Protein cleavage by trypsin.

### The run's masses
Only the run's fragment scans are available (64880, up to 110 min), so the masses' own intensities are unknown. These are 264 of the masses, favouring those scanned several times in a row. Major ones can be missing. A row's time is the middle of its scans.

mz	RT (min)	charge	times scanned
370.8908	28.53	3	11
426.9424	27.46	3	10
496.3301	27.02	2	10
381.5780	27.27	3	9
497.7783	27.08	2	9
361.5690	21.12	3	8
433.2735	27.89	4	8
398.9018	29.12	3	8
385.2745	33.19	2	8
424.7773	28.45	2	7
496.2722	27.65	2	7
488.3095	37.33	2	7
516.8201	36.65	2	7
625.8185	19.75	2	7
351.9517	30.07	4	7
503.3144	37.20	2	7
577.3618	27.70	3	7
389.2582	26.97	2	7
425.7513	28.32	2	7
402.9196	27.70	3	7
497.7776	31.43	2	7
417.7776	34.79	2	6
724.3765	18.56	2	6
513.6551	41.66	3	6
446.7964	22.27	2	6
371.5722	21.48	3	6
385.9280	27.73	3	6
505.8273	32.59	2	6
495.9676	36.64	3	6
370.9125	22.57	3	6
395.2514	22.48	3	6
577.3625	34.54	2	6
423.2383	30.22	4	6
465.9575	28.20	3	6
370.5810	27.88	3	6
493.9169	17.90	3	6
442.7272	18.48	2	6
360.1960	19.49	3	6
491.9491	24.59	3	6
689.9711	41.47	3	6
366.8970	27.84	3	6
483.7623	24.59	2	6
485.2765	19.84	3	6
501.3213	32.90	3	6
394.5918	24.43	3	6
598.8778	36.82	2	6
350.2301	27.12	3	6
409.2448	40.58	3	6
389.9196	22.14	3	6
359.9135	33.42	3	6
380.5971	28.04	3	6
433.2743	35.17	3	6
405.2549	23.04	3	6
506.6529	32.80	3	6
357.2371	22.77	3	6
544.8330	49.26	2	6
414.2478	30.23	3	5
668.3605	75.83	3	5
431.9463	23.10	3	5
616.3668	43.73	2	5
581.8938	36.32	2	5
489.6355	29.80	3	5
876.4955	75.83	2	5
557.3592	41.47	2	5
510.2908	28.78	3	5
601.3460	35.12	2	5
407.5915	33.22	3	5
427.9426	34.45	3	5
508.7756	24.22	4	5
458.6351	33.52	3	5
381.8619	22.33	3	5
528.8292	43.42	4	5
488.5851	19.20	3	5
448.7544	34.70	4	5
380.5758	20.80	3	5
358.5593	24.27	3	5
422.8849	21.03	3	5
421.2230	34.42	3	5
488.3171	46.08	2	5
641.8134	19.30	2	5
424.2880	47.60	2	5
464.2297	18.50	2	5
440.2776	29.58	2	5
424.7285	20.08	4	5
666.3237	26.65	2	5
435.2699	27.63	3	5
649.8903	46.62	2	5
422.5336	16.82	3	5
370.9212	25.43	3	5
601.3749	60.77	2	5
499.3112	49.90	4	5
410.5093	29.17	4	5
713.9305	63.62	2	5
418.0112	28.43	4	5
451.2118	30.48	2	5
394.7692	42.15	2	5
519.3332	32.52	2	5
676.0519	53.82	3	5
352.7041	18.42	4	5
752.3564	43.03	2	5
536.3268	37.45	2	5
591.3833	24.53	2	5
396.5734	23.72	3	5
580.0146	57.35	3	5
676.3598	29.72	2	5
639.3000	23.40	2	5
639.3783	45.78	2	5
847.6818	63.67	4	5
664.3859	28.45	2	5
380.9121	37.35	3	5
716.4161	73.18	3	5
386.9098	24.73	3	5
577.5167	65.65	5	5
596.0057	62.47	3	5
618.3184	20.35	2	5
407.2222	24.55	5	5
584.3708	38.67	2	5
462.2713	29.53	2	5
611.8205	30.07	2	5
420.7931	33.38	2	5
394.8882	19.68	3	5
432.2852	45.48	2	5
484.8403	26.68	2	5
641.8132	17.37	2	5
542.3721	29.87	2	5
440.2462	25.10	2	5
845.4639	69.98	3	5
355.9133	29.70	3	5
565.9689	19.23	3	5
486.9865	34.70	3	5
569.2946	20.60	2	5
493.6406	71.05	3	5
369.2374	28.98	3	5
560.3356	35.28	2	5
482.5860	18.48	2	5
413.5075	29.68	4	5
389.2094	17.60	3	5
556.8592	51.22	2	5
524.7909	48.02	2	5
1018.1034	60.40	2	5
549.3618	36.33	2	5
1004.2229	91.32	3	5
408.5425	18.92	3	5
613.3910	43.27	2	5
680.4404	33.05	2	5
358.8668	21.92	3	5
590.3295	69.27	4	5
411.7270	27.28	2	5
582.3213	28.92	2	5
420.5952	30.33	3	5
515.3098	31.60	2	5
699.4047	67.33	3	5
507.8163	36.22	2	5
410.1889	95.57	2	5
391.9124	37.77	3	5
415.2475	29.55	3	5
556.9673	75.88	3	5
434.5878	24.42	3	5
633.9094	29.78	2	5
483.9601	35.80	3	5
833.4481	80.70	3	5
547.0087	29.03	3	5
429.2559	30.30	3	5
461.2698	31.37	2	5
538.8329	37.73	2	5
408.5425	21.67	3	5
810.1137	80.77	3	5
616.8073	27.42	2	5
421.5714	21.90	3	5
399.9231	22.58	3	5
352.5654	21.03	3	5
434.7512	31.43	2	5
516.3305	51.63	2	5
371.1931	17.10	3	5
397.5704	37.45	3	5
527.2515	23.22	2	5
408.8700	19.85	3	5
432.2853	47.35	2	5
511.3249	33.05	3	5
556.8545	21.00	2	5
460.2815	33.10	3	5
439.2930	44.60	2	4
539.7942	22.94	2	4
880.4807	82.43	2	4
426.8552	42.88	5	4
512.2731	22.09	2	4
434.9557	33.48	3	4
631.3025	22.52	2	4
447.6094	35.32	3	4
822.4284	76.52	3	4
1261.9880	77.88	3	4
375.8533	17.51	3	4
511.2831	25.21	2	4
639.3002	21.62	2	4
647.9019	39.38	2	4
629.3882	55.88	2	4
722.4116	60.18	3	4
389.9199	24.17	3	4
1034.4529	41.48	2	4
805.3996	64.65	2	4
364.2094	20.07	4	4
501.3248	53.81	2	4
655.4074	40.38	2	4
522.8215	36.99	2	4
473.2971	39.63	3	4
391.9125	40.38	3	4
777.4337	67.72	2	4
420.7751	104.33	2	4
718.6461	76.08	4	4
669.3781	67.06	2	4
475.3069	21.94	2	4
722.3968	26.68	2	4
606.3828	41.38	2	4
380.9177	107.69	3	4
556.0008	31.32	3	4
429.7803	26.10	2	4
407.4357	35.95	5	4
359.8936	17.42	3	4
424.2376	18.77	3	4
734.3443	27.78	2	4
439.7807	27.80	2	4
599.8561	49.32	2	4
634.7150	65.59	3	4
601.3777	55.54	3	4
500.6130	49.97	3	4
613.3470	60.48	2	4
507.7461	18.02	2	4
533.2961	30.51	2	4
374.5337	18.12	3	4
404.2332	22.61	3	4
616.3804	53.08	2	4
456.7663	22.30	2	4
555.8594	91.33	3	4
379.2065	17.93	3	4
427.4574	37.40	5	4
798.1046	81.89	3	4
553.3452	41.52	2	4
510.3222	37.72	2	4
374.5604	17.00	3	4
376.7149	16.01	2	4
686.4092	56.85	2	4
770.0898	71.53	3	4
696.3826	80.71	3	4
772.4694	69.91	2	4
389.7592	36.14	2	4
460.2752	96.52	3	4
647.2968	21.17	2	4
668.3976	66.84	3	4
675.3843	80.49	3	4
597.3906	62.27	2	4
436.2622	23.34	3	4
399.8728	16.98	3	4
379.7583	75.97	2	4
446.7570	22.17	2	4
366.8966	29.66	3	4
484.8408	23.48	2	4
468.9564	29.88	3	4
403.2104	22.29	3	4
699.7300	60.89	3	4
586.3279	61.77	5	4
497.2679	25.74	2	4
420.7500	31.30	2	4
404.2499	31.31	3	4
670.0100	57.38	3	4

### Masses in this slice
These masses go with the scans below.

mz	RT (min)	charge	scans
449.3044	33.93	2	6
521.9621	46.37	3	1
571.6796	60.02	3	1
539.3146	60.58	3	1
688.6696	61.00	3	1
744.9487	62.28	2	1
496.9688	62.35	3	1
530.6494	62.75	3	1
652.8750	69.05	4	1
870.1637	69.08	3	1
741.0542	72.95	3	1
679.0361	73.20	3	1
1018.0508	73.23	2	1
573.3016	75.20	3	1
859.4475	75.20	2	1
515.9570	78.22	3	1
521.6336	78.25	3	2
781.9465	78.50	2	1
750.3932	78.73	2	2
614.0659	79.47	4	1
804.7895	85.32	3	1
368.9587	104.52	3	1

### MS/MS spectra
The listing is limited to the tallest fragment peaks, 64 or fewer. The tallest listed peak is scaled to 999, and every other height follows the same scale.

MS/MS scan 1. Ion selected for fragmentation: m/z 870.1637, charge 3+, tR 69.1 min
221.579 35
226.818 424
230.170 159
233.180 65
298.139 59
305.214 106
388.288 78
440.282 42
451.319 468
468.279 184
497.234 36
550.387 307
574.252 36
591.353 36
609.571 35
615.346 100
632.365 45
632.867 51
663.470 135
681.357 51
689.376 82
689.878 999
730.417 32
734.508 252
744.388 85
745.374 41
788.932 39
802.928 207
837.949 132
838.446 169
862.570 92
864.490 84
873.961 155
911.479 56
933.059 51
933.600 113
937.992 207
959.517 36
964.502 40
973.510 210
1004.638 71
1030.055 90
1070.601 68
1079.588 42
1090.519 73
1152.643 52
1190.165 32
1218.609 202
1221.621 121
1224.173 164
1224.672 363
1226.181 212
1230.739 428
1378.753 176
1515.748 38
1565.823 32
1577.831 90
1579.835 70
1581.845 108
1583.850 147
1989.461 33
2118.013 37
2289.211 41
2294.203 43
Peak identities: [(298.139, "PEA internal"), (305.214, "tag ion"), (440.282, "a1+"), (451.319, "y1+"), (468.279, "b1+"), (497.234, "PEAAQ internal"), (550.387, "y2+"), (615.346, "b2+"), (632.365, "b5++"), (632.867, "b5++ isotope"), (663.470, "y3+"), (681.357, "b6-NH3++"), (689.878, "b6++"), (734.508, "y4+"), (744.388, "b3+"), (802.928, "b8++"), (838.446, "b9++"), (862.570, "y5+"), (864.490, "p-NH3+++"), (873.961, "b10++"), (933.059, "y12++"), (933.600, "y6+"), (937.992, "b11++"), (964.502, "b12-H2O++"), (973.510, "b12++"), (1004.638, "y7+"), (1030.055, "b13++"), (1079.588, "b14++"), (1230.739, "y9+"), (1378.753, "b6+")]
Putative IDs:
* (+304.21)-YFESK(+304.21)DPEAAQALVK(+304.21), probability 99%

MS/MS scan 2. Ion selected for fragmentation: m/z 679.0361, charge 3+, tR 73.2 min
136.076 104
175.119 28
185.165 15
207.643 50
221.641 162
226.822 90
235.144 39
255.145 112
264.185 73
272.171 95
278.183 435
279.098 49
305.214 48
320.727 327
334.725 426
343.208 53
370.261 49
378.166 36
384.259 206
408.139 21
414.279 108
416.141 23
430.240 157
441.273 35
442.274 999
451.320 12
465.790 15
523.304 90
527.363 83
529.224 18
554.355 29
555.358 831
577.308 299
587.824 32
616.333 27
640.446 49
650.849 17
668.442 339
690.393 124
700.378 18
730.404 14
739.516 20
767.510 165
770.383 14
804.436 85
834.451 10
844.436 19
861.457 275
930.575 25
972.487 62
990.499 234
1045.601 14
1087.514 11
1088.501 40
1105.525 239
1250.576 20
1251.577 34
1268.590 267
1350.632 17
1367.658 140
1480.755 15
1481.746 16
Peak identities: [(136.076, "Y immonium"), (175.119, "y1+"), (221.641, "b1++"), (255.145, "y2-NH3+"), (272.171, "y2+"), (278.183, "b2++"), (279.098, "YD internal"), (305.214, "tag ion"), (334.725, "b3++"), (343.208, "y3+"), (378.166, "VYD internal"), (384.259, "b4++"), (408.139, "YDE internal"), (414.279, "a1+"), (416.141, "DEGN internal"), (430.240, "y4+"), (442.274, "b1+"), (465.790, "b5++"), (523.304, "b6++"), (527.363, "a2+"), (555.358, "b2+"), (577.308, "y5+"), (587.824, "b7++"), (616.333, "b8++"), (640.446, "a3+"), (668.442, "b3+"), (690.393, "y6+"), (739.516, "a4+"), (767.510, "b4+"), (804.436, "y7+"), (844.436, "y8-NH3+"), (861.457, "y8+"), (930.575, "b5+"), (972.487, "y9-H2O+"), (990.499, "y9+"), (1045.601, "b6+"), (1087.514, "y10-H2O+"), (1088.501, "y10-NH3+"), (1105.525, "y10+"), (1250.576, "y11-H2O+"), (1268.590, "y11+"), (1350.632, "y12-NH3+"), (1367.658, "y12+"), (1480.755, "y13+"), (1481.746, "y13+ isotope")]
Putative IDs:
* (+304.21)-HLIVYDEGNLFSAPR, probability 99%

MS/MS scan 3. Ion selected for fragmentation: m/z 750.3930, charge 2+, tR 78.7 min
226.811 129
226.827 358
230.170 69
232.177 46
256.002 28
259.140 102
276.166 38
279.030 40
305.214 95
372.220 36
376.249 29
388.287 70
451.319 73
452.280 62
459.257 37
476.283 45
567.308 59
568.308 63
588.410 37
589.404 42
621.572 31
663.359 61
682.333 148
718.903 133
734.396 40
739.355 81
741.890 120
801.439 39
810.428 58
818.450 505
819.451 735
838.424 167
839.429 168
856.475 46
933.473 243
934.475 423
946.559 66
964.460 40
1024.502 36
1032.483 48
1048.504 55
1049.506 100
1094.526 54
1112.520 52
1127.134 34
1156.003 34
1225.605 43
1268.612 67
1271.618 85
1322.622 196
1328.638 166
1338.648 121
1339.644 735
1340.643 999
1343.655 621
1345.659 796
Peak identities: [(259.140, "y2-NH3+"), (276.166, "y2+"), (305.214, "tag ion"), (372.220, "y3-NH3+"), (452.280, "b1+"), (459.257, "y4-NH3+"), (476.283, "y4+"), (567.308, "b2+"), (682.333, "b3+"), (739.355, "b4+"), (810.428, "a5+"), (818.450, "y7+"), (838.424, "b5+"), (839.429, "b5+ isotope"), (933.473, "y8+"), (1024.502, "b6+"), (1048.504, "y9+")]
Putative IDs:
* (+304.21)-FDDGVWSLTR, probability 99%

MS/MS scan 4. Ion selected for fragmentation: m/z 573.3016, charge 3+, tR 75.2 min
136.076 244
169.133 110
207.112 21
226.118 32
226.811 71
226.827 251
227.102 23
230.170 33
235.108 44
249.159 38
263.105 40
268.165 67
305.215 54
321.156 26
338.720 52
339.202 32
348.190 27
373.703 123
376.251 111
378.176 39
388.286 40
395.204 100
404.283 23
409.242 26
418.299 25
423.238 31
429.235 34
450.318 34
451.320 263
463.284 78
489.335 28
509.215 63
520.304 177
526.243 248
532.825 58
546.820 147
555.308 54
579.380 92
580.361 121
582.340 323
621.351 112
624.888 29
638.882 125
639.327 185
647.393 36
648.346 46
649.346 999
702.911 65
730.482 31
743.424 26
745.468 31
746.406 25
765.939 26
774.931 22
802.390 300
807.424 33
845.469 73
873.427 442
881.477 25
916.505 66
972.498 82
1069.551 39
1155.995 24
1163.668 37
Peak identities: [(136.076, "Y immonium"), (207.112, "AY-CO internal"), (227.102, "EP internal"), (235.108, "AY internal"), (268.165, "PVA internal"), (305.215, "tag ion"), (321.156, "y2-NH3+"), (348.190, "AYI internal"), (376.251, "b1+"), (378.176, "y3-NH3+"), (395.204, "y3+"), (463.284, "b2+"), (509.215, "y4-NH3+"), (520.304, "b3+"), (526.243, "y4+"), (621.351, "a4+"), (639.327, "y5+"), (649.346, "b4+"), (746.406, "b5+"), (802.390, "y6+"), (845.469, "b6+"), (873.427, "y7+"), (916.505, "b7+"), (972.498, "y8+"), (1069.551, "y9+")]
Putative IDs:
* (+304.21)-ASGEPVAYIMGYR, probability 99%

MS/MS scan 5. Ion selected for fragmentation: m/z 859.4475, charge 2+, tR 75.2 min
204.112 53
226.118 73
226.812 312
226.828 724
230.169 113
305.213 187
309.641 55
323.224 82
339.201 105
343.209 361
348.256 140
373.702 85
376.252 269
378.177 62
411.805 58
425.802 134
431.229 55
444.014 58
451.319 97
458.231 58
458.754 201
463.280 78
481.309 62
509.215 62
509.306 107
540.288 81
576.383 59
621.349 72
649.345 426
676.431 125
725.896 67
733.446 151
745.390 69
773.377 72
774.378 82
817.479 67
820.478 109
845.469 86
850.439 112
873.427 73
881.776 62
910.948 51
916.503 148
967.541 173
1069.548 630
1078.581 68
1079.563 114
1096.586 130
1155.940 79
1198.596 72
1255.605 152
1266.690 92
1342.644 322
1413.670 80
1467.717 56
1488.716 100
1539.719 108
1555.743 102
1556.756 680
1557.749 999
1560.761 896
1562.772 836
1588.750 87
Same neutral mass as scan 4, at another charge and at about the same time. The peaks in common include that scan's b1+, b2+, b4+, b6+, b7+, y7+ and y9+.
Peak identities: [(305.213, "tag ion"), (348.256, "a1+"), (376.252, "b1+"), (378.177, "y3-NH3+"), (431.229, "PVAY internal"), (463.280, "b2+"), (509.215, "y4-NH3+"), (621.349, "a4+"), (649.345, "b4+"), (845.469, "b6+"), (850.439, "p-H2O++"), (873.427, "y7+"), (916.503, "b7+"), (1069.548, "y9+"), (1079.563, "b8+"), (1198.596, "y10+"), (1255.605, "y11+"), (1342.644, "y12+")]
Putative IDs:
* (+304.21)-ASGEPVAYIMGYR, probability 99%

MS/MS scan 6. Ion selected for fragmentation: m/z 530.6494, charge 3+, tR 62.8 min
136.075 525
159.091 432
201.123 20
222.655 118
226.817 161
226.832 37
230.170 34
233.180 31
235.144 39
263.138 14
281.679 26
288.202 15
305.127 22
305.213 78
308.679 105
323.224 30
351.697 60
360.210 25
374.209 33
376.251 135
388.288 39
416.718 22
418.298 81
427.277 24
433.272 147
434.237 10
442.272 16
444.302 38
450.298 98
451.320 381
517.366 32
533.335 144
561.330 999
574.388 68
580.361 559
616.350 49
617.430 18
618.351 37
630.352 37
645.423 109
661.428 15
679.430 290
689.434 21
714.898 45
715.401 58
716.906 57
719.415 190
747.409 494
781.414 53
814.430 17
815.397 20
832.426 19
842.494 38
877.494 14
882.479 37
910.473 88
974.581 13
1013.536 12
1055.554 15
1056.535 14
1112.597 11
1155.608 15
Peak identities: [(222.655, "y3++"), (305.213, "tag ion"), (308.679, "y5++"), (416.718, "y7++"), (418.298, "b1+"), (427.277, "y3-NH3+"), (444.302, "y3+"), (517.366, "b2+"), (574.388, "b3+"), (616.350, "y5+"), (617.430, "a4+"), (645.423, "b4+"), (815.397, "y7-NH3+"), (832.426, "y7+"), (974.581, "b7+"), (1055.554, "y10-H2O+"), (1056.535, "y10-NH3+"), (1155.608, "y11-NH3+")]
Putative IDs:
* (+304.21)-LVGALTDGDIRR, probability 90%
Probably co-isolated: (+304.21)-AGQWYVEK(+304.21), 3+, precursor 530.30. Ions: b2+ 433.272, y1+ 451.320, b3+ 561.330, y2+ 580.361, y3+ 679.430, b4+ 747.409, y4+ 842.494, b5+ 910.473

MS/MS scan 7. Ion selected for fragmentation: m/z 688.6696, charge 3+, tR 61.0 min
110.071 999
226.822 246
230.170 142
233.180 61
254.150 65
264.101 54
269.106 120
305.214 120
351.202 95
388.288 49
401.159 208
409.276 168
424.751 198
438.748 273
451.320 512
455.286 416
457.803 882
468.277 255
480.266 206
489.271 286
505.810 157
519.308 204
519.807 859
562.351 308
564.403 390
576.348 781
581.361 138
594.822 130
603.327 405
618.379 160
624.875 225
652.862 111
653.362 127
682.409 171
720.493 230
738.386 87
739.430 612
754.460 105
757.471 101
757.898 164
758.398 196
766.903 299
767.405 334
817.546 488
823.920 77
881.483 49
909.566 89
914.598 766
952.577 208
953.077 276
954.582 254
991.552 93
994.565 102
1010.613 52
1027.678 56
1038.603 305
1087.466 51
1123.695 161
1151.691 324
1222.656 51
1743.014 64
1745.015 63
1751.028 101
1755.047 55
Peak identities: [(110.071, "H immonium"), (264.101, "y2+"), (305.214, "tag ion"), (401.159, "y3+"), (438.748, "b5++"), (468.277, "b1+"), (480.266, "b6-H2O++"), (489.271, "b6++"), (581.361, "b2+"), (603.327, "b8++"), (652.862, "b9++"), (653.362, "b9++ isotope"), (682.409, "b3+"), (738.386, "b11++"), (739.430, "b4+"), (757.898, "b12-H2O++"), (758.398, "b12-H2O++ isotope"), (766.903, "b12++"), (767.405, "b12++ isotope"), (1087.466, "y10+")]
Putative IDs:
* (+304.21)-YITGHTLDVNGGMHMN, probability 99%
Probably co-isolated: (+304.21)-K(+304.21)GDELPPGVIK(+304.21), 3+, precursor 689.10. Ions: y1+ 451.320, y2+ 564.403, y4+ 720.493, y5+ 817.546, b3+ 909.566, y6+ 914.598, y7+ 1027.678, b4+ 1038.603, b5+ 1151.691

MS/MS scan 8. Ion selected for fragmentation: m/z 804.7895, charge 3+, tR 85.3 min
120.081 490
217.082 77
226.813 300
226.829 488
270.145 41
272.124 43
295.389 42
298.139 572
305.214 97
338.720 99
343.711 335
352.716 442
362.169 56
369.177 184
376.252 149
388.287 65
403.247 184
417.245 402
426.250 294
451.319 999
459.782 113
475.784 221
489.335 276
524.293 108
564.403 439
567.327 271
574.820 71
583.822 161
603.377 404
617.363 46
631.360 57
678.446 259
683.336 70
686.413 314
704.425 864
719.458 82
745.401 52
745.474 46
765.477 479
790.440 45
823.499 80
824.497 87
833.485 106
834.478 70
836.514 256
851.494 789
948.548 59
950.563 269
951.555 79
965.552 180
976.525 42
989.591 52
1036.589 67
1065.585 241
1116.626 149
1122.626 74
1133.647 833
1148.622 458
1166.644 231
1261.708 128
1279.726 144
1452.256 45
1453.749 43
Peak identities: [(120.081, "F immonium"), (217.082, "DT internal"), (272.124, "AEA internal"), (298.139, "PAE internal"), (305.214, "tag ion"), (362.169, "FVD internal"), (369.177, "PAEA internal"), (376.252, "b1+"), (451.319, "y1+"), (489.335, "b2+"), (564.403, "y2+"), (567.327, "y8++"), (603.377, "b3+"), (678.446, "y3+"), (686.413, "b4-H2O+"), (704.425, "b4+"), (765.477, "y4+"), (823.499, "a5+"), (833.485, "b5-H2O+"), (836.514, "y5+"), (851.494, "b5+"), (950.563, "b6+"), (965.552, "y6+"), (1036.589, "y7+"), (1065.585, "b7+"), (1116.626, "y8-NH3+"), (1133.647, "y8+"), (1148.622, "b8-H2O+"), (1166.644, "b8+"), (1261.708, "b9-H2O+"), (1279.726, "b9+")]
Putative IDs:
* (+304.21)-AINTFVDTLPAEASNLK(+304.21), probability 99%

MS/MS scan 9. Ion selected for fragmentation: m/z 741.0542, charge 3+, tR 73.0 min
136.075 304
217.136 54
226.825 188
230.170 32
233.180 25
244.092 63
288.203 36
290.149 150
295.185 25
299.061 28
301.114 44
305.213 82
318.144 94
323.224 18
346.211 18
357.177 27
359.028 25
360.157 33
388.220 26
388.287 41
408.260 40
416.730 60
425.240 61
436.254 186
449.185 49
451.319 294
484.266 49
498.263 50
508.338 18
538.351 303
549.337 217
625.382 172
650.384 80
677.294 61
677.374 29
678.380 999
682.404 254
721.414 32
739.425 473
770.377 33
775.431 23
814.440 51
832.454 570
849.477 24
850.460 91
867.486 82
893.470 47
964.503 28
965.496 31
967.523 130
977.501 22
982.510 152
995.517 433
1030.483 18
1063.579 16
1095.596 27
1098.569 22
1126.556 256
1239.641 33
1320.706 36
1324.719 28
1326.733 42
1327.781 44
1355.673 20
Peak identities: [(136.075, "Y immonium"), (244.092, "DQ internal"), (301.114, "DQG internal"), (305.213, "tag ion"), (318.144, "PGY internal"), (357.177, "IDQ internal"), (360.157, "MID internal"), (408.260, "a1+"), (425.240, "y6-H2O++"), (436.254, "b1+"), (449.185, "PGYM internal"), (451.319, "y1+"), (538.351, "y2+"), (549.337, "b2+"), (625.382, "y3+"), (650.384, "a3+"), (677.294, "PGYMID internal"), (678.380, "b3+"), (682.404, "y4+"), (721.414, "y5-H2O+"), (739.425, "y5+"), (775.431, "b4+"), (814.440, "b5-H2O+"), (832.454, "b5+"), (849.477, "y6-H2O+"), (850.460, "y6-NH3+"), (867.486, "y6+"), (964.503, "y7-H2O+"), (967.523, "a6+"), (977.501, "b6-H2O+"), (982.510, "y7+"), (995.517, "b6+"), (1095.596, "y8+"), (1098.569, "a7+"), (1126.556, "b7+"), (1239.641, "b8+")]
Putative IDs:
* (+304.21)-MLEPGYMIDQGGSSK(+304.21), probability 99%

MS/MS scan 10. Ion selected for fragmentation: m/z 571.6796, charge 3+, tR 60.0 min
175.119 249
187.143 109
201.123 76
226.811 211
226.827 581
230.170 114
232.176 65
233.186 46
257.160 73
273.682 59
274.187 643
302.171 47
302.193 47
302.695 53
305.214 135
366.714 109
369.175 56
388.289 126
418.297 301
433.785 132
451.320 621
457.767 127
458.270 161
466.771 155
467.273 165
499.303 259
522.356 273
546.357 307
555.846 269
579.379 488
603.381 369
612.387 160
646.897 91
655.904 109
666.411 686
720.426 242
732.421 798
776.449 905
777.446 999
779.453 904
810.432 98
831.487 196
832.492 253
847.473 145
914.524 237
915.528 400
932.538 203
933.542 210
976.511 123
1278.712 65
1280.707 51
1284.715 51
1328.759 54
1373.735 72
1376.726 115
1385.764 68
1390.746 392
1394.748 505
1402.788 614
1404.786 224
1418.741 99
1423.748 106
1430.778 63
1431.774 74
Peak identities: [(175.119, "y1+"), (257.160, "y2-NH3+"), (274.187, "y2+"), (305.214, "tag ion"), (433.785, "b2++"), (499.303, "b3++"), (555.846, "b4++"), (603.381, "b5-H2O++"), (612.387, "b5++"), (646.897, "b6-H2O++"), (655.904, "b6++"), (720.426, "b7++"), (847.473, "y7+"), (976.511, "y8+")]
Putative IDs:
* (+304.21)-K(+304.21)EMIISEVR, probability 99%
Probably co-isolated: (+304.21)-LQGEVTISGAK(+304.21), 3+, precursor 571.01. Ions: y1+ 451.320, y2+ 522.356, b2+ 546.357, y3+ 579.379, y4+ 666.411, b4+ 732.421, b5+ 831.487, b6+ 932.538

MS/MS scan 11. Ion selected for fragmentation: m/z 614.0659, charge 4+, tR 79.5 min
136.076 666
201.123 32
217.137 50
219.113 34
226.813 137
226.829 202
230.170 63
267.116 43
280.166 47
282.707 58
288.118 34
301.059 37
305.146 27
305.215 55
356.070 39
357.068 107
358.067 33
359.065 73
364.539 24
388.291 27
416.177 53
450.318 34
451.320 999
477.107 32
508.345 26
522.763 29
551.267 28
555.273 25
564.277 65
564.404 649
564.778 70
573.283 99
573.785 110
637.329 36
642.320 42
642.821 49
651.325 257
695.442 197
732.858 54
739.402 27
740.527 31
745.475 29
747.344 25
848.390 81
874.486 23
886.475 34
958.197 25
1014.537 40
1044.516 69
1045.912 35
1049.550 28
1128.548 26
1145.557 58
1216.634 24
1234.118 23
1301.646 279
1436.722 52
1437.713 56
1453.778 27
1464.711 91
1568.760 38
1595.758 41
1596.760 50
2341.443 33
Peak identities: [(136.076, "Y immonium"), (201.123, "VT internal"), (282.707, "y2++"), (288.118, "b3+"), (305.215, "tag ion"), (416.177, "b4+"), (451.320, "y1+"), (522.763, "b9++"), (564.277, "b10-H2O++"), (564.404, "y2+"), (564.778, "b10-H2O++ isotope"), (573.283, "b10++"), (573.785, "b10++ isotope"), (642.320, "b12-H2O++"), (642.821, "b12-NH3++"), (651.325, "b12++"), (695.442, "y3+"), (732.858, "b13++"), (848.390, "b7+"), (1044.516, "b9+"), (1145.557, "b10+"), (1301.646, "b12+"), (1436.722, "a13+"), (1464.711, "b13+"), (1595.758, "b14+"), (1596.760, "b14+ isotope")]
Putative IDs:
* TGEQFERPVTVGYMYMLK(+304.21), probability 99%

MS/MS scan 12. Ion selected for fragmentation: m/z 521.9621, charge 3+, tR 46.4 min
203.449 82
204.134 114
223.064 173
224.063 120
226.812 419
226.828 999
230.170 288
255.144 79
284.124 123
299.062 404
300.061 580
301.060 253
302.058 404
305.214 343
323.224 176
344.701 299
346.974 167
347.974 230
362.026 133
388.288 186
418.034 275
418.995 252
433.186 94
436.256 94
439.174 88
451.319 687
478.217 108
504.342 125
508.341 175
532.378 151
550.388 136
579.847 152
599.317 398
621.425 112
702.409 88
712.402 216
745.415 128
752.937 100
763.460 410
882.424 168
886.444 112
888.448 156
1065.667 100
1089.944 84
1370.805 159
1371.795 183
Peak identities: nothing assigned
Putative IDs: not identified

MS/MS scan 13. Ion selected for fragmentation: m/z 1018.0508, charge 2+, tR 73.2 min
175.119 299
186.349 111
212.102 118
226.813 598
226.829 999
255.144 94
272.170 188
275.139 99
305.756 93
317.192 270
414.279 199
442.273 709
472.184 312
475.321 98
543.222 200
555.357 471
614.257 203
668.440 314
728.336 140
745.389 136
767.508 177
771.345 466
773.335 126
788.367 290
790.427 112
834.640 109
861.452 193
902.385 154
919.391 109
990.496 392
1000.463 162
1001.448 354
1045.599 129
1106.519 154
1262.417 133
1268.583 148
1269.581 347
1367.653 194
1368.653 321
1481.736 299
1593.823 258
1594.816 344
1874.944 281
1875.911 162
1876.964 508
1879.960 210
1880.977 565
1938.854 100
Same neutral mass as scan 2, in a different charge state and at about the same time. The peaks in common include that scan's b4+, b6+, y1+, y2+, y8+, y9+, y11+ and y12+.
Peak identities: [(175.119, "y1+"), (255.144, "y2-NH3+"), (272.170, "y2+"), (414.279, "a1+"), (442.273, "b1+"), (555.357, "b2+"), (668.440, "b3+"), (767.508, "b4+"), (861.452, "y8+"), (990.496, "y9+"), (1045.599, "b6+"), (1268.583, "y11+"), (1367.653, "y12+"), (1368.653, "y12+ isotope"), (1593.823, "y14+"), (1594.816, "y14+ isotope")]
Putative IDs:
* (+304.21)-HLIVYDEGNLFSAPR, probability 99%

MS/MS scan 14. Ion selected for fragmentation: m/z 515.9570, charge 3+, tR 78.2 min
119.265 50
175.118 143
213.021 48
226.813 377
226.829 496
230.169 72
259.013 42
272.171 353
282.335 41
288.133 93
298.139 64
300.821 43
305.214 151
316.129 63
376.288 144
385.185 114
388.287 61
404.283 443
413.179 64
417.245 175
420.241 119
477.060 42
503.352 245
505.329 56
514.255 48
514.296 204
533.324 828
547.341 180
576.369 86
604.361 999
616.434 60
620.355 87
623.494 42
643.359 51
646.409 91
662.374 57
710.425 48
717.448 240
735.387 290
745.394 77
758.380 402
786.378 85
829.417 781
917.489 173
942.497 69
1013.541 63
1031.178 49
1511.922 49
Peak identities: [(175.118, "y1+"), (305.214, "tag ion"), (316.129, "AN(-17.03)F internal"), (376.288, "a1+"), (404.283, "b1+"), (413.179, "AN(-17.03)FP internal"), (417.245, "y3+"), (505.329, "a2+"), (514.296, "y4+"), (533.324, "b2+"), (576.369, "a3+"), (604.361, "b3+"), (643.359, "y5-H2O+"), (717.448, "b4+"), (758.380, "y6+"), (829.417, "y7+"), (942.497, "y8+"), (1013.541, "y9+")]
Putative IDs:
* (+304.21)-VEALAN(-17.03)FPIER, probability 75%

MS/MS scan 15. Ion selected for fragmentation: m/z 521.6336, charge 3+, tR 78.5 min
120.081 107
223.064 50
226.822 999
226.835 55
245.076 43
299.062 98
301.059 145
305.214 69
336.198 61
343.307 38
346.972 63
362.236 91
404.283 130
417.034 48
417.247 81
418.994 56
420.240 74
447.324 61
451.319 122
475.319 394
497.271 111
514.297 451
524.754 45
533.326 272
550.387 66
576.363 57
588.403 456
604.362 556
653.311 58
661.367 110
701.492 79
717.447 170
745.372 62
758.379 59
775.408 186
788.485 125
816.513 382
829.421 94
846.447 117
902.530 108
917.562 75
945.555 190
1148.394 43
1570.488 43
Peak identities: [(120.081, "F immonium"), (305.214, "tag ion"), (404.283, "b1+"), (417.247, "y3+"), (497.271, "y4-NH3+"), (514.297, "y4+"), (533.326, "b2+"), (576.363, "a3+"), (604.362, "b3+"), (661.367, "y5+"), (717.447, "b4+"), (758.379, "y6-NH3+"), (775.408, "y6+"), (788.485, "b5+"), (829.421, "y7-NH3+"), (846.447, "y7+"), (902.530, "b6+")]
Putative IDs:
* (+304.21)-VEALANFPIER, probability 99%

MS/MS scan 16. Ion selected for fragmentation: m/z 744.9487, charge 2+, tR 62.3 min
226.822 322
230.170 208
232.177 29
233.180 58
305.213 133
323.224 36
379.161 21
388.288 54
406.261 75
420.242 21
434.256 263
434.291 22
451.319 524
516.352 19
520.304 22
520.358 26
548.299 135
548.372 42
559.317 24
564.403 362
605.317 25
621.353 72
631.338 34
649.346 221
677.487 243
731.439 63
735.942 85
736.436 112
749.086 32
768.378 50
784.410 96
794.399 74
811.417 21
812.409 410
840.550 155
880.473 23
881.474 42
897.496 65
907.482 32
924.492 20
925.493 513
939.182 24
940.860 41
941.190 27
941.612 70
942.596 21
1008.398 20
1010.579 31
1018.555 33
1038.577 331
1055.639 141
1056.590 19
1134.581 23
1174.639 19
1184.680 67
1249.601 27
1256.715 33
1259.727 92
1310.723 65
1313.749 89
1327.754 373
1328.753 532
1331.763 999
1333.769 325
Peak identities: [(305.213, "tag ion"), (379.161, "NTY internal"), (406.261, "a1+"), (434.256, "b1+"), (434.291, "y1-NH3+"), (451.319, "y1+"), (520.304, "a2+"), (548.299, "b2+"), (564.403, "y2+"), (621.353, "a3+"), (631.338, "b3-H2O+"), (649.346, "b3+"), (677.487, "y3+"), (735.942, "p-H2O++"), (736.436, "p-NH3++"), (784.410, "a4+"), (794.399, "b4-H2O+"), (812.409, "b4+"), (840.550, "y4+"), (897.496, "a5+"), (907.482, "b5-H2O+"), (925.493, "b5+"), (1010.579, "a6+"), (1038.577, "b6+"), (1055.639, "y6+")]
Putative IDs:
* (+304.21)-ENTYLLK(+304.21), probability 99%

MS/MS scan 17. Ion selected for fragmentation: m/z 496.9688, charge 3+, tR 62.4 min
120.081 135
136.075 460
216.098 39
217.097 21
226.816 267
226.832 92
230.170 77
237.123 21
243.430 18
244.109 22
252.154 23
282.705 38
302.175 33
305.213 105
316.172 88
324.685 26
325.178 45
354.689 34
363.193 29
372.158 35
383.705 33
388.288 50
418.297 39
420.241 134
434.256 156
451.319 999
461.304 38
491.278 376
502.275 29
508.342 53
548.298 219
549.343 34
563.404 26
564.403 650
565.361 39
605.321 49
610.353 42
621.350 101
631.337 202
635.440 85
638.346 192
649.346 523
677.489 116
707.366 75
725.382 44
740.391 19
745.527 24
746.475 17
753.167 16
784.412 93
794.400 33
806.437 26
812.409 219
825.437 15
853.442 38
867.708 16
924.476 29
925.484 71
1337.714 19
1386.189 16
Same neutral mass as scan 16, in a different charge state and at about the same time. Shared peaks include scan 16's b1+, b2+, b3+, b4+, y1+, y2+ and y3+.
Peak identities: [(136.075, "Y immonium"), (216.098, "NT internal"), (282.705, "y2++"), (305.213, "tag ion"), (434.256, "b1+"), (451.319, "y1+"), (548.298, "b2+"), (564.403, "y2+"), (621.350, "a3+"), (631.337, "b3-H2O+"), (649.346, "b3+"), (677.489, "y3+"), (784.412, "a4+"), (794.400, "b4-H2O+"), (812.409, "b4+")]
Putative IDs:
* (+304.21)-ENTYLLK(+304.21), probability 98%

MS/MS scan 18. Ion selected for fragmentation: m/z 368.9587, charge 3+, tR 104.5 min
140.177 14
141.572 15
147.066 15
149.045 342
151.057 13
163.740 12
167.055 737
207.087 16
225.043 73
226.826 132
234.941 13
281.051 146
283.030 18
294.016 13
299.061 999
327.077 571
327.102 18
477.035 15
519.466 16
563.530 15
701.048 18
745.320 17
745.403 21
Peak identities: nothing assigned
Putative IDs: none found

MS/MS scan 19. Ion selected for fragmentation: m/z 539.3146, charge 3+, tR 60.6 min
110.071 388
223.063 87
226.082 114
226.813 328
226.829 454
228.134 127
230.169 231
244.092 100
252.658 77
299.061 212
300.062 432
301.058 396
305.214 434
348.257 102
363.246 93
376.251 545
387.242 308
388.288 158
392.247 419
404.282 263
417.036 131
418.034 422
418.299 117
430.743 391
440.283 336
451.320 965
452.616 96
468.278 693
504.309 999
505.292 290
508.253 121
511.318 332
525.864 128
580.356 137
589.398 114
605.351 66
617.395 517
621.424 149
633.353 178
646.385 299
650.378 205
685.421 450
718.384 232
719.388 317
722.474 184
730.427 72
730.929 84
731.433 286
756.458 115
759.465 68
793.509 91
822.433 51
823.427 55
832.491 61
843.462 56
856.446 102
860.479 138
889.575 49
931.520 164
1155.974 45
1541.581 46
Peak identities: [(305.214, "tag ion"), (348.257, "a1+"), (376.251, "b1+"), (451.320, "y1+"), (504.309, "b2+"), (589.398, "a3+"), (617.395, "b3+"), (685.421, "y3+"), (731.433, "b4+"), (756.458, "y4+"), (843.462, "b5-NH3+"), (860.479, "b5+"), (931.520, "b6+")]
Putative IDs:
* (+304.21)-AQLNEAFSK(+304.21), probability 99%
Probably co-isolated: (+304.21)-GVGQIHPIFADR, 3+, precursor 538.64. Ions: y4+ 508.253, b4+ 646.385, y6+ 718.384, b5+ 759.465

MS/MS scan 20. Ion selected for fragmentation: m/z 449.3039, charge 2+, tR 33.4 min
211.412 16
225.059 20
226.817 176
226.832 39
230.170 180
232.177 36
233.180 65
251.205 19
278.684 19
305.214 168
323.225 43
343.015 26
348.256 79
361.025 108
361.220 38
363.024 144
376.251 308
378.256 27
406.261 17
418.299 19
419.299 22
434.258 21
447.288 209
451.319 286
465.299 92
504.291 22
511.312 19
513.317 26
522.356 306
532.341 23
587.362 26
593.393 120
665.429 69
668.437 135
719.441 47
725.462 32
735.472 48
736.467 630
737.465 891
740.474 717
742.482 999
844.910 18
Peak identities: nothing assigned
Putative IDs: unknown

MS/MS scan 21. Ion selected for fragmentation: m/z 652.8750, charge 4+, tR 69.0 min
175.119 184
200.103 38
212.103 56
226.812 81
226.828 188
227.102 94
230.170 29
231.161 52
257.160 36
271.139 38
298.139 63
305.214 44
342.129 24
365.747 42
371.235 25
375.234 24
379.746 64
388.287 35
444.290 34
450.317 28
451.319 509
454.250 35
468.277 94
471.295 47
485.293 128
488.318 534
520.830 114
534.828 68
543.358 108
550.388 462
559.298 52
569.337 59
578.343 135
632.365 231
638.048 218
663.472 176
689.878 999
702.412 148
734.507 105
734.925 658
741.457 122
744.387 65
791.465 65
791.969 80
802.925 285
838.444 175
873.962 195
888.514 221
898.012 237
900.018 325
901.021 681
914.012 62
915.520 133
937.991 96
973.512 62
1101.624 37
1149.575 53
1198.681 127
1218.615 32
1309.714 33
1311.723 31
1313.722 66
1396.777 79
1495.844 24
The same neutral mass as scan 1, at another charge and at about the same time. Shared peaks include scan 1's b9++, b10++, b11++, b12++, y1+, y2+, y3+ and y4+.
Peak identities: [(271.139, "AAQ internal"), (298.139, "PEA internal"), (305.214, "tag ion"), (342.129, "DPE internal"), (451.319, "y1+"), (468.277, "b1+"), (550.388, "y2+"), (632.365, "b5++"), (663.472, "y3+"), (689.878, "b6++"), (734.507, "y4+"), (744.387, "b3+"), (802.925, "b8++"), (838.444, "b9++"), (873.962, "b10++"), (937.991, "b11++"), (973.512, "b12++")]
Putative IDs:
* (+304.21)-YFESK(+304.21)DPEAAQALVK(+304.21), probability 99%

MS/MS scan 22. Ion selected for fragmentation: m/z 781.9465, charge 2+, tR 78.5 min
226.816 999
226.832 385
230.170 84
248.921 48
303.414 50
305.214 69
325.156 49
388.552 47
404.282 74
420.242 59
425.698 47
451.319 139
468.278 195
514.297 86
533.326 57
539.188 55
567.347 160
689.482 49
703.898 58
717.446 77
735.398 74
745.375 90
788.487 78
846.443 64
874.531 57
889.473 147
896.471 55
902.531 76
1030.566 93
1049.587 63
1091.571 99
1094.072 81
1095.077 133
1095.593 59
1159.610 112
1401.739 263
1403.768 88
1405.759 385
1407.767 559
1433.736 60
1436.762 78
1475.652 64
The same neutral mass as scan 15, in a different charge state and at about the same time. Shared peaks include that scan's b1+, b2+, b4+, b5+, b6+, y4+ and y7+.
Peak identities: [(305.214, "tag ion"), (404.282, "b1+"), (514.297, "y4+"), (533.326, "b2+"), (717.446, "b4+"), (788.487, "b5+"), (846.443, "y7+"), (874.531, "a6+"), (902.531, "b6+"), (1030.566, "y9+"), (1049.587, "b7+"), (1159.610, "y10+")]
Putative IDs:
* (+304.21)-VEALANFPIER, probability 90%

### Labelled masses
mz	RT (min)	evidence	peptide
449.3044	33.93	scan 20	unknown
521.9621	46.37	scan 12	unknown
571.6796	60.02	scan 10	(+304.21)-K(+304.21)EMIISEVR
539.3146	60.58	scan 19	(+304.21)-AQLNEAFSK(+304.21)
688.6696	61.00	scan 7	(+304.21)-YITGHTLDVNGGMHMN
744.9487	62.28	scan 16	(+304.21)-ENTYLLK(+304.21)
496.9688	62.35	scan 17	(+304.21)-ENTYLLK(+304.21)
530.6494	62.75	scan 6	(+304.21)-LVGALTDGDIRR
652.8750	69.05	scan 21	(+304.21)-YFESK(+304.21)DPEAAQALVK(+304.21)
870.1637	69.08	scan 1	(+304.21)-YFESK(+304.21)DPEAAQALVK(+304.21)
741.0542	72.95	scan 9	(+304.21)-MLEPGYMIDQGGSSK(+304.21)
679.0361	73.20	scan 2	(+304.21)-HLIVYDEGNLFSAPR
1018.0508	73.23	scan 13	(+304.21)-HLIVYDEGNLFSAPR
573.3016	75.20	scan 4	(+304.21)-ASGEPVAYIMGYR
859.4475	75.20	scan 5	(+304.21)-ASGEPVAYIMGYR
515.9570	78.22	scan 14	(+304.21)-VEALAN(-17.03)FPIER (uncertain)
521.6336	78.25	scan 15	(+304.21)-VEALANFPIER
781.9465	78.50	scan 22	(+304.21)-VEALANFPIER
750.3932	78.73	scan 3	(+304.21)-FDDGVWSLTR
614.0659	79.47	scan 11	TGEQFERPVTVGYMYMLK(+304.21)
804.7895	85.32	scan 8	(+304.21)-AINTFVDTLPAEASNLK(+304.21)
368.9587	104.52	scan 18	unknown